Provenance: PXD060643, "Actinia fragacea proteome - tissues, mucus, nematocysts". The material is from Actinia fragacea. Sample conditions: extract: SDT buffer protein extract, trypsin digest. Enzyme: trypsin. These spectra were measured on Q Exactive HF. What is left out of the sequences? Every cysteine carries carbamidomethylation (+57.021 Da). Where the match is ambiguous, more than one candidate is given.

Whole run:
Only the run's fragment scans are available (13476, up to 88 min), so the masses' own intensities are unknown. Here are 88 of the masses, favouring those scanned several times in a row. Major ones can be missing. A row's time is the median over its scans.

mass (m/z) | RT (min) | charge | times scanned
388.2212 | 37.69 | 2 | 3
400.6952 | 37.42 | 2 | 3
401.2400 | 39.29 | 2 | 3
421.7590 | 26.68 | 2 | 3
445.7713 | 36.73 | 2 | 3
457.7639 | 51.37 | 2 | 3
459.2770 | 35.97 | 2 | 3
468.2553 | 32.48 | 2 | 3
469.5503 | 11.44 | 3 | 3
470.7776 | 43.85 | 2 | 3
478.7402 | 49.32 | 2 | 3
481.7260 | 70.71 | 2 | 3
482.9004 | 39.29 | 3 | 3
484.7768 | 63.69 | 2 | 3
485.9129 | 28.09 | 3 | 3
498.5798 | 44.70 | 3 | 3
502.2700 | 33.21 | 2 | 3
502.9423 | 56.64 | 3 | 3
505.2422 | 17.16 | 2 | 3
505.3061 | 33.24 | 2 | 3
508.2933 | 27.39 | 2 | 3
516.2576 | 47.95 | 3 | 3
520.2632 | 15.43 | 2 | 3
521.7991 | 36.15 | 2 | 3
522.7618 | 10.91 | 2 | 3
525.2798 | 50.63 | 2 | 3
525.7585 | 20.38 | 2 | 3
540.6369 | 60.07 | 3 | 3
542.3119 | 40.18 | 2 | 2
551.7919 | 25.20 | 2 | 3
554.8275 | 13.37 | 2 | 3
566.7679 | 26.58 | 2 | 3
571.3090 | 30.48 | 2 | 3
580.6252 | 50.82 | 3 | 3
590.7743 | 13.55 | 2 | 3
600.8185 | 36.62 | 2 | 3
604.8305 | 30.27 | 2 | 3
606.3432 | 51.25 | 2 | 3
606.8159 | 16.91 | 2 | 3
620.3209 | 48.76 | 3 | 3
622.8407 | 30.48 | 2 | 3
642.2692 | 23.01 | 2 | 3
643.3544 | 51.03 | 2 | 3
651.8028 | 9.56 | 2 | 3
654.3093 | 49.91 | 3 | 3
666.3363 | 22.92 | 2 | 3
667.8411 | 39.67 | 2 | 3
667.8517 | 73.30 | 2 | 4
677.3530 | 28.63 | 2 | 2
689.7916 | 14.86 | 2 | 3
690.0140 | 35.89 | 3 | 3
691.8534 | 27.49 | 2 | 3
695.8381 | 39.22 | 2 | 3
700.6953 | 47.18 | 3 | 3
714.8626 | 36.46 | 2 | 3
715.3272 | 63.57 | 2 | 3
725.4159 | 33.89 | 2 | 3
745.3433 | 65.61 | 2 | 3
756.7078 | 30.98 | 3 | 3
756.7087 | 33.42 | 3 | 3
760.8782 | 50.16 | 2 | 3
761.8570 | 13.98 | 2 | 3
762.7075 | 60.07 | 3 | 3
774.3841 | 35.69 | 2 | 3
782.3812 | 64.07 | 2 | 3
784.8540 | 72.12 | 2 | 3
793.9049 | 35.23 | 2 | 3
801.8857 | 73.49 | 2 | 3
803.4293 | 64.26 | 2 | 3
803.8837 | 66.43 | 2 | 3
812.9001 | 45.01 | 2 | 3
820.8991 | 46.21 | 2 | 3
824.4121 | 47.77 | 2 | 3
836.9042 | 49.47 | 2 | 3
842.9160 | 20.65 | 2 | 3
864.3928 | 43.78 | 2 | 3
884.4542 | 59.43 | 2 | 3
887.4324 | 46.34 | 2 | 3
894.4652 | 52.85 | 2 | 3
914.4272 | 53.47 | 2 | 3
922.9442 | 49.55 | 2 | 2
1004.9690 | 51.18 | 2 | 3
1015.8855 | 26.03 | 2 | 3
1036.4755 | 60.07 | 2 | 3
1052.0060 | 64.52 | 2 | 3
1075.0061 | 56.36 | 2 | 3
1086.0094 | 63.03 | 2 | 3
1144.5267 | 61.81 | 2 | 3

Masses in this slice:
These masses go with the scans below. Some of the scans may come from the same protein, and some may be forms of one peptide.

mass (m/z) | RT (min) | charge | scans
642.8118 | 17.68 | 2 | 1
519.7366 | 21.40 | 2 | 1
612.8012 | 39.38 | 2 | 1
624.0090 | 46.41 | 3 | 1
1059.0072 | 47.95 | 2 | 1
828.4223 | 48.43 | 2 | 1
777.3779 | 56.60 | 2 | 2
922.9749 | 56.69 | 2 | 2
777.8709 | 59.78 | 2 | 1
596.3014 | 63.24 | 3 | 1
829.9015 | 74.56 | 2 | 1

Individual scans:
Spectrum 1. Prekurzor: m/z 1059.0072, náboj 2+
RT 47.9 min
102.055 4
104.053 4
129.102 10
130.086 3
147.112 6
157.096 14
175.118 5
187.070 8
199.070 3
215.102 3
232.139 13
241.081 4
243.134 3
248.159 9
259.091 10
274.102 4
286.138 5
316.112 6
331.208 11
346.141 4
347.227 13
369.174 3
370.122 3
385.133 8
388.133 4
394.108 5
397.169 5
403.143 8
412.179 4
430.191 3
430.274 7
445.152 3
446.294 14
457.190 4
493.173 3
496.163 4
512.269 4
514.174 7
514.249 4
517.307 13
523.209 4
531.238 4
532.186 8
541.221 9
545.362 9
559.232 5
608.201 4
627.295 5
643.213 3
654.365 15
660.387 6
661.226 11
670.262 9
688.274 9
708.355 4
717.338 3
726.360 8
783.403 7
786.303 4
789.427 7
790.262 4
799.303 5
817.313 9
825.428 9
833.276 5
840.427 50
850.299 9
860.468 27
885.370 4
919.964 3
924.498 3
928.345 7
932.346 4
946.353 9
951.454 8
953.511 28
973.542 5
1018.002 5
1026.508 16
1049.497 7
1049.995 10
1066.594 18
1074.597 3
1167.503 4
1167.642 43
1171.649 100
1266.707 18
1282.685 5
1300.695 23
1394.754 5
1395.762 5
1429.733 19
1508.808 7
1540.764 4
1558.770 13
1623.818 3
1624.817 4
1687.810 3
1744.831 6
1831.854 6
Interpreted peaks: 1171.649 -> y11, 860.468 -> y8, 1300.695 -> y12, 1429.733 -> y13, 157.096 -> b2, 446.294 -> y4, 1558.770 -> y14, 347.227 -> y3, 129.102 -> a2, 1049.995 -> prec-H2O++, 259.091 -> internal-EE, 248.159 -> y2, 670.262 -> b7-H2O, 817.313 -> b8, 545.362 -> y5, 688.274 -> b7, 946.353 -> b9, 541.221 -> b6-H2O, 187.070 -> internal-GE, 403.143 -> internal-ESGE, 789.427 -> y7, 928.345 -> b9-H2O, 1744.831 -> y16, 660.387 -> y6, 1831.854 -> y17, 316.112 -> internal-GEE, 147.112 -> y1, 627.295 -> internal-PTIAED, 973.542 -> y9, 799.303 -> b8-H2O, 1282.685 -> y12-H2O, 286.138 -> b3, 559.232 -> b6, 102.055 -> immonium E, 1540.764 -> y14-H2O, 274.102 -> internal-ESG, 388.133 -> internal-EEE, 457.190 -> internal-EEPT, 412.179 -> b5-H2O, 531.238 -> a6, 241.081 -> internal-EE-H2O, 512.269 -> internal-PTIAE, 1074.597 -> y10, 370.122 -> internal-EEE-H2O, 430.191 -> b5, 1687.810 -> y15, 445.152 -> internal-GEEE, 215.102 -> internal-DV, 130.086 -> y1-NH3
Interpretation: GVESGEEEEPTIAEDVVVTK
Conf.: 99%
Source protein: Proliferation-associated protein 2G4-like (LOC116288113, A0A6P8HDR9, Actinia tenebrosa)

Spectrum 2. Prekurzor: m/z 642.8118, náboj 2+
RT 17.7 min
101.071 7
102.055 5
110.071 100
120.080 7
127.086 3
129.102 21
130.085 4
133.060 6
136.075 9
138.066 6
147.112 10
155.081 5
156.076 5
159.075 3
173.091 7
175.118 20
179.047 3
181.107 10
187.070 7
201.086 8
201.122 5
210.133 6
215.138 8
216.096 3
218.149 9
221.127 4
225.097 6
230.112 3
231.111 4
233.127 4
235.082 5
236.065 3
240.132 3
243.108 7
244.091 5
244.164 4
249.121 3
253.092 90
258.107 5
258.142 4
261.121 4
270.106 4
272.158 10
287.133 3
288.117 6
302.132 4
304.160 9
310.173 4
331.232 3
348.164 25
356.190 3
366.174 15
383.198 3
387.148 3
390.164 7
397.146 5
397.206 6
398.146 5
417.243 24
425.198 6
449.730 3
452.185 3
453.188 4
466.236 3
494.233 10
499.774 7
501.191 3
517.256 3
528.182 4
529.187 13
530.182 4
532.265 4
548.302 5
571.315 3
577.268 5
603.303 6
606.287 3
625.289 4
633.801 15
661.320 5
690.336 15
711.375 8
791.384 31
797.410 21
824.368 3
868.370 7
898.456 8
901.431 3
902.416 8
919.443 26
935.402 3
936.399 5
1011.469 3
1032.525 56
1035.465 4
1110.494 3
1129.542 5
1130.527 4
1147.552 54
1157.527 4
Interpreted peaks: 110.071 -> immonium H, 253.092 -> b2, 1032.525 -> y9, 1147.552 -> y10, 791.384 -> y7, 919.443 -> y8, 348.164 -> b3-H2O, 417.243 -> y3, 175.118 -> y1, 633.801 -> prec-H2O++, 690.336 -> y6, 366.174 -> b3, 494.233 -> b4, 304.160 -> y2, 902.416 -> y8-NH3, 868.370 -> b8, 101.071 -> immonium Q, 187.070 -> internal-AD, 225.097 -> a2, 603.303 -> y5, 235.082 -> b2-H2O, 102.055 -> immonium E, 577.268 -> b5-H2O, 1129.542 -> y10-H2O, 532.265 -> y4, 1130.527 -> y10-NH3, 159.075 -> internal-SA, 901.431 -> y8-H2O, 1110.494 -> b10, 466.236 -> a4, 230.112 -> internal-QT, 287.133 -> y2-NH3
Interpretation: HDLQTSADLER
Conf.: 99%
Source protein: Huntingtin-interacting protein K-like (LOC116295739, A0A6P8HVY0, Actinia tenebrosa)

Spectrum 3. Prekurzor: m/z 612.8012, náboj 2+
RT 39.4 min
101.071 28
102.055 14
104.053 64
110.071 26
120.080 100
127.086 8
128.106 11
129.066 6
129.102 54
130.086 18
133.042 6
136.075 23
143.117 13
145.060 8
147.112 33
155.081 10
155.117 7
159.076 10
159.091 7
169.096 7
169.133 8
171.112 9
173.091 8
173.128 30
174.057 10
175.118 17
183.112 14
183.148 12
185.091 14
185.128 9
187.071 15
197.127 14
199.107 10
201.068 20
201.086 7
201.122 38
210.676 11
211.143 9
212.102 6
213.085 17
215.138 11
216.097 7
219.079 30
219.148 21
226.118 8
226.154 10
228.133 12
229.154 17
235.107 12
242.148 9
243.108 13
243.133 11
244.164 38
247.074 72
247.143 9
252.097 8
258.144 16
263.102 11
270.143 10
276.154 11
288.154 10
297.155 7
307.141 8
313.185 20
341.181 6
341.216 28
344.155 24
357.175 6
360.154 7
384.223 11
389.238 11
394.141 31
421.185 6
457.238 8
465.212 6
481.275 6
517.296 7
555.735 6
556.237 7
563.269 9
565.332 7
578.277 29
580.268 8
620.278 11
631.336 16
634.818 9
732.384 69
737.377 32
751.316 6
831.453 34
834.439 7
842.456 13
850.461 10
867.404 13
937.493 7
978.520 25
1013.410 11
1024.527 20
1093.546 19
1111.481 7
Interpreted peaks: 120.080 -> immonium F, 247.074 -> b2, 732.384 -> y6, 104.053 -> immonium M, 129.102 -> y1-H2O, 831.453 -> y7, 147.112 -> y1, 394.141 -> b3, 219.079 -> a2, 101.071 -> immonium Q, 978.520 -> y8, 344.155 -> internal-TNQ, 1093.546 -> y9, 130.086 -> y1-NH3, 631.336 -> y5, 258.144 -> y2-H2O, 102.055 -> immonium E, 389.238 -> y3, 276.154 -> y2, 457.238 -> internal-TNQI, 517.296 -> y4
Interpretation: MDFVTNQIEK
Conf.: 99%
Source protein: Prefoldin subunit 5-like isoform X1 (LOC116289090, A0A6P8HGW3, Actinia tenebrosa)

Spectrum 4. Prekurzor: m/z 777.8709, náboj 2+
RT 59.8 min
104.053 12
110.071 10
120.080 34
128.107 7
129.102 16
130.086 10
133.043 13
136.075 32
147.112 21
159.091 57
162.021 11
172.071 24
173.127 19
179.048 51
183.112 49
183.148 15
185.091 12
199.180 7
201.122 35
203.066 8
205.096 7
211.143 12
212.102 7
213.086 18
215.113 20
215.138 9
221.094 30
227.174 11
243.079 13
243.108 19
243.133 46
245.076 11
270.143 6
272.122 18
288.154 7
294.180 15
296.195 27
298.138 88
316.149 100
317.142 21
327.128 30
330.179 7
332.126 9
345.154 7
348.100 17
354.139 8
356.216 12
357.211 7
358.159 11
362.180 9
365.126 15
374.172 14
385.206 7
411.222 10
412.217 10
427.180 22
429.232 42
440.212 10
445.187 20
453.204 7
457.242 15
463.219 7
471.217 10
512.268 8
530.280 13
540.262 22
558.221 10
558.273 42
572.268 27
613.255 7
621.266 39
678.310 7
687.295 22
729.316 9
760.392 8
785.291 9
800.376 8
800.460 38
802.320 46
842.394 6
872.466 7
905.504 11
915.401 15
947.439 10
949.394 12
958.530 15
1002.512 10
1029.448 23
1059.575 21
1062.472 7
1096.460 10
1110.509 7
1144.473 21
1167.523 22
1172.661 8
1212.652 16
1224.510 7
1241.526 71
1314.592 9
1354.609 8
Interpreted peaks: 1241.526 -> y10, 183.112 -> b2-H2O, 802.320 -> y6, 621.266 -> y10++, 201.122 -> b2, 120.080 -> immonium F, 136.075 -> immonium Y, 327.128 -> internal-PDN, 572.268 -> y4, 296.195 -> b3-H2O, 1029.448 -> y8, 687.295 -> y5, 147.112 -> y1, 1144.473 -> y9, 173.127 -> a2, 129.102 -> y1-H2O, 457.242 -> y3, 915.401 -> y7, 294.180 -> y2, 440.212 -> y3-NH3, 130.086 -> y1-NH3, 785.291 -> y6-NH3, 1354.609 -> y11, 1224.510 -> y10-NH3
Interpretation: VTLPDNLN(deam)DDYFK
Conf.: 99%
Source protein: Large ribosomal subunit protein eL6 (LOC116291922, A0A6P8HF32, Actinia tenebrosa)

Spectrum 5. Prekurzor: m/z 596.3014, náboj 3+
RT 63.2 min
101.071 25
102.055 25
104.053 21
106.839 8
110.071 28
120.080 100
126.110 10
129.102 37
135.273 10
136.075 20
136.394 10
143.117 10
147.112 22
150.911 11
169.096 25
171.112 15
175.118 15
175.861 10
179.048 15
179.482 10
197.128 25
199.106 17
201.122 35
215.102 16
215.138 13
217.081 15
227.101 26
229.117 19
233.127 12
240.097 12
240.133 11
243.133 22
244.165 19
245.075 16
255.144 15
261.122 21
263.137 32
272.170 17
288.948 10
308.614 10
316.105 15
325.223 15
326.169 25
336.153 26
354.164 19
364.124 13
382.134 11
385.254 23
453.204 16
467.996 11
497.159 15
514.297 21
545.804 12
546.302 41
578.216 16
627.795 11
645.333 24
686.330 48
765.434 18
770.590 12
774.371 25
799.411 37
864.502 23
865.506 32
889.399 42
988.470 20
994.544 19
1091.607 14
Interpreted peaks: 686.330 -> b6, 889.399 -> y7, 799.411 -> b7, 227.101 -> b2-NH3, 102.055 -> immonium E, 774.371 -> y6, 645.333 -> y5, 385.254 -> y3, 104.053 -> immonium M, 514.297 -> y4, 988.470 -> y8, 272.170 -> y2, 175.118 -> y1, 255.144 -> y2-NH3
Interpretation: KDDVDLIVDEMEIPR
Conf.: 99%
Source protein: Huntingtin-interacting protein K-like (LOC116295739, A0A6P8HVY0, Actinia tenebrosa)

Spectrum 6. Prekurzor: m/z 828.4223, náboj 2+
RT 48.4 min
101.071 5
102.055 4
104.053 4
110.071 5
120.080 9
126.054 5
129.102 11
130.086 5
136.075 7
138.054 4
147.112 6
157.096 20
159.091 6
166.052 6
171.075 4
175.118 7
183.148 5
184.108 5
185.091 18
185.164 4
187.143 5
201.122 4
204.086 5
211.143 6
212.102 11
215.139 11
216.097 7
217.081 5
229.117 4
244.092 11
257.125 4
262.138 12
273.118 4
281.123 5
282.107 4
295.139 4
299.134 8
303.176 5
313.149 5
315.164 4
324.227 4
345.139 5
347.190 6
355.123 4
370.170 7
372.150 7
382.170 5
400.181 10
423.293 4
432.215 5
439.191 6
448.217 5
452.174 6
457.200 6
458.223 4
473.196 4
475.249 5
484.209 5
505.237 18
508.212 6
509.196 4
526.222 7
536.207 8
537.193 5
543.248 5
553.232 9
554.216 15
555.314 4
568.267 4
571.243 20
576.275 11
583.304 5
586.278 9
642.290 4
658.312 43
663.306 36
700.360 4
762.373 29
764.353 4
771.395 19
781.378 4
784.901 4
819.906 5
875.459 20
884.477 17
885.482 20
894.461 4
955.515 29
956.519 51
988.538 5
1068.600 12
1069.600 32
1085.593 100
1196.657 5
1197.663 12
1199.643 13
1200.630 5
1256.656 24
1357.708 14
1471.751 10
Interpreted peaks: 1085.593 -> y10, 663.306 -> y6, 762.373 -> y7, 1256.656 -> y12, 875.459 -> y8, 157.096 -> a2, 571.243 -> b6, 505.237 -> y4, 185.091 -> b2, 554.216 -> b6-NH3, 1357.708 -> y13, 1199.643 -> y11, 262.138 -> y2, 212.102 -> internal-PN, 576.275 -> y5, 129.102 -> y1-H2O, 400.181 -> b4, 1471.751 -> y14, 553.232 -> b6-H2O, 299.134 -> b3, 370.170 -> internal-PNTG, 216.097 -> internal-NT, 439.191 -> b5-H2O, 457.200 -> b5, 147.112 -> y1, 159.091 -> immonium W, 211.143 -> internal-PI, 382.170 -> b4-H2O, 184.108 -> internal-PN-CO, 484.209 -> internal-PNTGN, 130.086 -> y1-NH3, 281.123 -> b3-H2O, 988.538 -> y9, 183.148 -> internal-PI-CO, 543.248 -> a6, 313.149 -> internal-PNT, 819.906 -> prec-NH3++, 448.217 -> y3, 781.378 -> b8, 315.164 -> internal-VSAG, 784.901 -> y15++, 282.107 -> b3-NH3, 894.461 -> b9, 273.118 -> internal-NTG, 295.139 -> internal-PNT-H2O, 324.227 -> internal-PII, 764.353 -> b8-NH3, 423.293 -> internal-PIIV
Interpretation: SPNTGNPIIVSAGWDK
Conf.: 99%
Source protein: Small ribosomal subunit protein RACK1 (LOC116294139, A0A6P8HXZ7, Actinia tenebrosa)

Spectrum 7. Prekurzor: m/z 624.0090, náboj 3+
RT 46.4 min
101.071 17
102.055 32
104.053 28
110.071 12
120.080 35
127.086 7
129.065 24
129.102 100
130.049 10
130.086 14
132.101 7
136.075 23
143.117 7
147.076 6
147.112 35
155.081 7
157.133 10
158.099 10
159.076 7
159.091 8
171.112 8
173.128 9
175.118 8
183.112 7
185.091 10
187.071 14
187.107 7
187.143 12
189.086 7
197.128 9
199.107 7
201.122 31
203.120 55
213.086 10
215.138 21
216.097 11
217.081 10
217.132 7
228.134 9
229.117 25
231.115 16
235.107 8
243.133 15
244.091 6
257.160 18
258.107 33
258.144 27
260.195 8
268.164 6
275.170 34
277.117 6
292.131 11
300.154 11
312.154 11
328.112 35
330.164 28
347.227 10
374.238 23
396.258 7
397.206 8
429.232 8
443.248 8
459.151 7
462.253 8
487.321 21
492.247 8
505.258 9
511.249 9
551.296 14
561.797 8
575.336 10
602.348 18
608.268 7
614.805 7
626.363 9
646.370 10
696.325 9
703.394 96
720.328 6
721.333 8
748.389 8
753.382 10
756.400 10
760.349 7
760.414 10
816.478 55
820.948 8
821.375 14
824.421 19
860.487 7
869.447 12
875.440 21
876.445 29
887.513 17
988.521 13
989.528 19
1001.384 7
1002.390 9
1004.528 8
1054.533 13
Interpreted peaks: 129.102 -> y1-H2O, 703.394 -> y6, 816.478 -> y7, 203.120 -> a2, 147.112 -> y1, 275.170 -> y2, 102.055 -> immonium E, 104.053 -> immonium M, 330.164 -> internal-ITD, 258.144 -> y2-NH3, 374.238 -> y3, 487.321 -> y4, 257.160 -> y2-H2O, 602.348 -> y5, 101.071 -> immonium Q, 887.513 -> y8, 231.115 -> b2, 130.086 -> y1-NH3, 1054.533 -> b10, 869.447 -> b8, 312.154 -> internal-ITD-H2O, 300.154 -> internal-GIE, 756.400 -> y14++, 626.363 -> b6, 511.249 -> internal-PGIEN, 492.247 -> b9++, 443.248 -> internal-ITDL, 429.232 -> internal-TDLV, 397.206 -> internal-PGIE, 396.258 -> internal-KPGI, 268.164 -> internal-PGI
Interpretation: MVKPGIENNAITDLVQK
Conf.: 99%
Source protein: Proliferation-associated protein 2G4-like (LOC116288113, A0A6P8HDR9, Actinia tenebrosa)

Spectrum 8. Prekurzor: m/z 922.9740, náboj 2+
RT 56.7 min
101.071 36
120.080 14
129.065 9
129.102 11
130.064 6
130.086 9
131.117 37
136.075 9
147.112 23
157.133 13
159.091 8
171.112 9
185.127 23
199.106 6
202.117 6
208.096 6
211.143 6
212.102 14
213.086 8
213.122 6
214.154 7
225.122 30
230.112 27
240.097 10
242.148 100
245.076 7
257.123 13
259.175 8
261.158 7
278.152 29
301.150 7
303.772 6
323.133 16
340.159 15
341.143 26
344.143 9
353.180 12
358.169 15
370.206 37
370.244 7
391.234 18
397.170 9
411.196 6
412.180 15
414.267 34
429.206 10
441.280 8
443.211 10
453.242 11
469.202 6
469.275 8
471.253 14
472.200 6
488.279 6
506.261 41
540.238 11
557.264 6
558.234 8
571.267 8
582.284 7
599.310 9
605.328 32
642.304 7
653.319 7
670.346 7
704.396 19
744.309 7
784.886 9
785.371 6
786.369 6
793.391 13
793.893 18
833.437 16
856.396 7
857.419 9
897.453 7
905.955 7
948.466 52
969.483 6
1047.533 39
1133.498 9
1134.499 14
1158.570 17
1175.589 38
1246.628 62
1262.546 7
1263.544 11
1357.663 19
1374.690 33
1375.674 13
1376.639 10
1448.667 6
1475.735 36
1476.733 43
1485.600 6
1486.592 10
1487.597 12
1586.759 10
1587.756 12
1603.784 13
Interpreted peaks: 242.148 -> b2, 1246.628 -> y11, 948.466 -> y8, 1476.733 -> y13 13C, 506.261 -> y4, 1047.533 -> y9, 1175.589 -> y10, 370.206 -> b3, 1475.735 -> y13, 101.071 -> immonium Q, 1374.690 -> y12, 605.328 -> y5, 225.122 -> b2-NH3, 278.152 -> y2, 230.112 -> internal-QT, 147.112 -> y1, 704.396 -> y6, 1357.663 -> y12-NH3, 391.234 -> y3, 793.893 -> y14-H2O++ 13C, 1158.570 -> y10-NH3, 833.437 -> y7, 358.169 -> internal-QQT, 340.159 -> internal-QQT-H2O, 471.253 -> b4, 212.102 -> internal-QT-H2O, 257.123 -> internal-QQ, 1603.784 -> y14, 793.391 -> y14-H2O++, 353.180 -> b3-NH3, 1587.756 -> y14-NH3 13C, 453.242 -> b4-H2O, 129.102 -> y1-H2O, 429.206 -> internal-QTQA, 443.211 -> internal-VDEV, 1586.759 -> y14-NH3, 857.419 -> y15-H2O++, 130.086 -> y1-NH3, 344.143 -> internal-VDE, 599.310 -> b5, 670.346 -> b6, 214.154 -> a2, 301.150 -> internal-TQA, 582.284 -> b5-NH3, 245.076 -> internal-DE, 653.319 -> b6-NH3, 472.200 -> internal-QVDE, 202.117 -> internal-QT-CO
Interpretation: LQQTQAQVDEVVDIMK
Conf.: 99%
Source protein: Vesicle-associated membrane protein 3-like (LOC116304659, A0A6P8ITE9, Actinia tenebrosa)

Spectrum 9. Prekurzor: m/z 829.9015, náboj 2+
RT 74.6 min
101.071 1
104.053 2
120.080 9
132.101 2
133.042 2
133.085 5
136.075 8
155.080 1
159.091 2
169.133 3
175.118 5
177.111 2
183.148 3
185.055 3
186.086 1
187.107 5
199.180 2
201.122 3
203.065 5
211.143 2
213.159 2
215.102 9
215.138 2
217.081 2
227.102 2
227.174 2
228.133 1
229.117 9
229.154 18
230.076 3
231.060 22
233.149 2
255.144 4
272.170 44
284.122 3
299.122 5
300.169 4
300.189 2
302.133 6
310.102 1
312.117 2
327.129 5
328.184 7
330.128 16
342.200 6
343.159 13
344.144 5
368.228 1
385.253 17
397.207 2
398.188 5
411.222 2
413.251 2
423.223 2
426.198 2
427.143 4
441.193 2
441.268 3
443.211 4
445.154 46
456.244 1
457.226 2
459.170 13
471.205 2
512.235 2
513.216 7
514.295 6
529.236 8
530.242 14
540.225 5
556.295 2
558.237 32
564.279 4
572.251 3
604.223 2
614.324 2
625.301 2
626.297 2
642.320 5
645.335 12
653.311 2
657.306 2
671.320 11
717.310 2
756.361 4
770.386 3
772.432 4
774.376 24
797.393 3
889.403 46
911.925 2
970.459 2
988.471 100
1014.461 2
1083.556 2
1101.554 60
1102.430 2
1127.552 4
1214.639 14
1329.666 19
Relative to scan 5, the neutral mass is about 128.09 Da lighter. Shared peaks include scan 5's y1, y2, y3, y4, y5, y6, y7 and y8. Moved by the same mass: scan 5's b6 to 558.237 (b5 here), b7 to 671.320 (b6 here).
Interpreted peaks: 988.471 -> y8, 1101.554 -> y9, 445.154 -> b4, 889.403 -> y7, 272.170 -> y2, 558.237 -> b5, 774.376 -> y6, 231.060 -> b2, 1329.666 -> y11, 385.253 -> y3, 330.128 -> b3, 530.242 -> a5, 1214.639 -> y10, 645.335 -> y5, 671.320 -> b6, 229.117 -> internal-DL, 215.102 -> internal-DV, 328.184 -> internal-VDL, 302.133 -> a3, 514.295 -> y4, 342.200 -> internal-DLI, 344.144 -> internal-VDE, 540.225 -> b5-H2O, 203.065 -> a2, 175.118 -> y1, 187.107 -> internal-DV-CO, 427.143 -> b4-H2O, 255.144 -> y2-NH3, 756.361 -> y6-H2O, 443.211 -> internal-DVDL, 201.122 -> internal-DL-CO, 183.148 -> internal-IP-CO, 770.386 -> b7, 441.268 -> internal-VDLI, 312.117 -> b3-H2O, 227.174 -> internal-LI, 211.143 -> internal-IP, 653.311 -> b6-H2O, 199.180 -> internal-LI-CO, 457.226 -> internal-IVDE, 970.459 -> y8-H2O, 1014.461 -> b9, 104.053 -> immonium M, 213.159 -> internal-IV, 368.228 -> y3-NH3
Interpretation: DDVDLIVDEMEIPR
Conf.: 99%
Source protein: Huntingtin-interacting protein K-like (LOC116295739, A0A6P8HVY0, Actinia tenebrosa)

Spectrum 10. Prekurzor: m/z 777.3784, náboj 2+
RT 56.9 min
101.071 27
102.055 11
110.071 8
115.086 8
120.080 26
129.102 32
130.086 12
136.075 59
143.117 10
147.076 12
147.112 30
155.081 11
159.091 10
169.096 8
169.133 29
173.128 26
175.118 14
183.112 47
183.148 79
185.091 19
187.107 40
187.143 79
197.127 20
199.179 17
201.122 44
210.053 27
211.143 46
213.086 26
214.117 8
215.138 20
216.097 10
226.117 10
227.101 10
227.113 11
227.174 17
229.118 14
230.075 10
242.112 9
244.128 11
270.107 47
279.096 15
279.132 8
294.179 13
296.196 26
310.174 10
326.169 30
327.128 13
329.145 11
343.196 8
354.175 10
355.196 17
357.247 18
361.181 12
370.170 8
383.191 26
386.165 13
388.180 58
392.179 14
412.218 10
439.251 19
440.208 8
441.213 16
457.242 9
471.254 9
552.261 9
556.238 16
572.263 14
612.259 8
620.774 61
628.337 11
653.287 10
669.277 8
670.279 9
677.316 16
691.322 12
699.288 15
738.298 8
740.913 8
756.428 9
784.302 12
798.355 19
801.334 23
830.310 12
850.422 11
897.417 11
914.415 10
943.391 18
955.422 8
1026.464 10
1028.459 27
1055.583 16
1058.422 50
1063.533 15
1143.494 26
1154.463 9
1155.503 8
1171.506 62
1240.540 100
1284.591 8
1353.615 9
Against scan 4, the neutral mass is about 0.98 Da lighter. Recurring here: scan 4's b2, y1, y2, y3 and y4. Moved by the same mass: that scan's y6 to 801.334, y7 to 914.415, y8 to 1028.459, y9 to 1143.494, y10 to 1240.540.
Interpreted peaks: 1240.540 -> y10, 620.774 -> y10++, 136.075 -> immonium Y, 183.112 -> b2-H2O, 201.122 -> b2, 129.102 -> y1-H2O, 326.169 -> internal-LPD, 147.112 -> y1, 1028.459 -> y8, 120.080 -> immonium F, 296.196 -> b3-H2O, 1143.494 -> y9, 173.128 -> a2, 801.334 -> y6, 677.316 -> y11++, 572.263 -> y4, 327.128 -> internal-PDN, 294.179 -> y2, 784.302 -> y6-NH3, 130.086 -> y1-NH3, 850.422 -> b8-NH3, 914.415 -> y7, 457.242 -> y3, 1353.615 -> y11, 612.259 -> y10-NH3++, 440.208 -> internal-LPDN, 669.277 -> y5-H2O
Interpretation: VTLPDNLNDDYFK
Conf.: 99%
Source protein: Large ribosomal subunit protein eL6 (LOC116291922, A0A6P8HF32, Actinia tenebrosa)

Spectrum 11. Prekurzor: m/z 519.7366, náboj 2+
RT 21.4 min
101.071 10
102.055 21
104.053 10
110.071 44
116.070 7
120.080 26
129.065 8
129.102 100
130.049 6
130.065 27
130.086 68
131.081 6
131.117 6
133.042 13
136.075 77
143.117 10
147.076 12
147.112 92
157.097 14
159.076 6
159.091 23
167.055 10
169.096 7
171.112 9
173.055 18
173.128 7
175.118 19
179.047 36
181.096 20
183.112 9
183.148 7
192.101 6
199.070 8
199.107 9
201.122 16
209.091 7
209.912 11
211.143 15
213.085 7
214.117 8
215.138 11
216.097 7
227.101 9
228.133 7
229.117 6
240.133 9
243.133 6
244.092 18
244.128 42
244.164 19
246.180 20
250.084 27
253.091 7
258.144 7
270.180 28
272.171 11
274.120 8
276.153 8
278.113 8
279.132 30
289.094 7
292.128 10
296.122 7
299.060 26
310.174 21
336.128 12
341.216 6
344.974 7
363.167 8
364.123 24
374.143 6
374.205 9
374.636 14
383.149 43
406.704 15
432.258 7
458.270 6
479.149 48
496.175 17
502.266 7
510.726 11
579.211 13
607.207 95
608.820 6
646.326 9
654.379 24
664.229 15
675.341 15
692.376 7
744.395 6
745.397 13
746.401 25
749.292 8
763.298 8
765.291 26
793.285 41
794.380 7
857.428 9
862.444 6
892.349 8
Interpreted peaks: 129.102 -> y1-H2O, 607.207 -> b5, 147.112 -> y1, 130.086 -> y1-NH3, 479.149 -> b4, 110.071 -> immonium H, 793.285 -> b6, 765.291 -> a6, 364.123 -> b3, 159.091 -> immonium W, 246.180 -> y2, 496.175 -> internal-DHDQ, 675.341 -> y5, 406.704 -> y6++, 579.211 -> a5, 336.128 -> a3, 510.726 -> prec-H2O++, 101.071 -> immonium Q, 199.070 -> a2, 892.349 -> b7, 432.258 -> y3
Interpretation: (pyro)-QDHDQWVK
Conf.: 99%
Source protein: a variant or close relative of Uncharacterized protein LOC116298543 (LOC116298543, A0A6P8ICS9, Actinia tenebrosa)

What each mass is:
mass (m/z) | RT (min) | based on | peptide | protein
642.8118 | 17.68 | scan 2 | HDLQTSADLER | Huntingtin-interacting protein K-like (A0A6P8HVY0)
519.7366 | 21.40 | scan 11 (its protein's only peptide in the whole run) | (pyro)-QDHDQWVK | a variant or close relative of Uncharacterized protein LOC116298543 (A0A6P8ICS9) (rests on one peptide)
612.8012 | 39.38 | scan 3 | MDFVTNQIEK | Prefoldin subunit 5-like isoform X1 (A0A6P8HGW3)
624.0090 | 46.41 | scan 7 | MVKPGIENNAITDLVQK | Proliferation-associated protein 2G4-like (A0A6P8HDR9)
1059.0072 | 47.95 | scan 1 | GVESGEEEEPTIAEDVVVTK | Proliferation-associated protein 2G4-like (A0A6P8HDR9)
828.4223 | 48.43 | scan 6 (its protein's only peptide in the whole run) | SPNTGNPIIVSAGWDK | Small ribosomal subunit protein RACK1 (A0A6P8HXZ7) (rests on one peptide)
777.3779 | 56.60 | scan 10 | VTLPDNLNDDYFK | Large ribosomal subunit protein eL6 (A0A6P8HF32)
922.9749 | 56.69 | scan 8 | LQQTQAQVDEVVDIMK | Vesicle-associated membrane protein 3-like (A0A6P8ITE9)
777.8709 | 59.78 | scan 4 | VTLPDNLN(deam)DDYFK | Large ribosomal subunit protein eL6 (A0A6P8HF32)
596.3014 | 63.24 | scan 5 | KDDVDLIVDEMEIPR | Huntingtin-interacting protein K-like (A0A6P8HVY0)
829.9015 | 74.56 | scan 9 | DDVDLIVDEMEIPR | Huntingtin-interacting protein K-like (A0A6P8HVY0)

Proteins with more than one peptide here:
- Scans 1 and 7: 2 peptides of Proliferation-associated protein 2G4-like (LOC116288113, A0A6P8HDR9, Actinia tenebrosa). These scans cover residues 42-61 and 197-213 of its 430 residues.
- Scans 2, 5 and 9: 3 peptides of Huntingtin-interacting protein K-like (LOC116295739, A0A6P8HVY0, Actinia tenebrosa). These scans cover residues 9-19 and 65-79 of its 102 residues.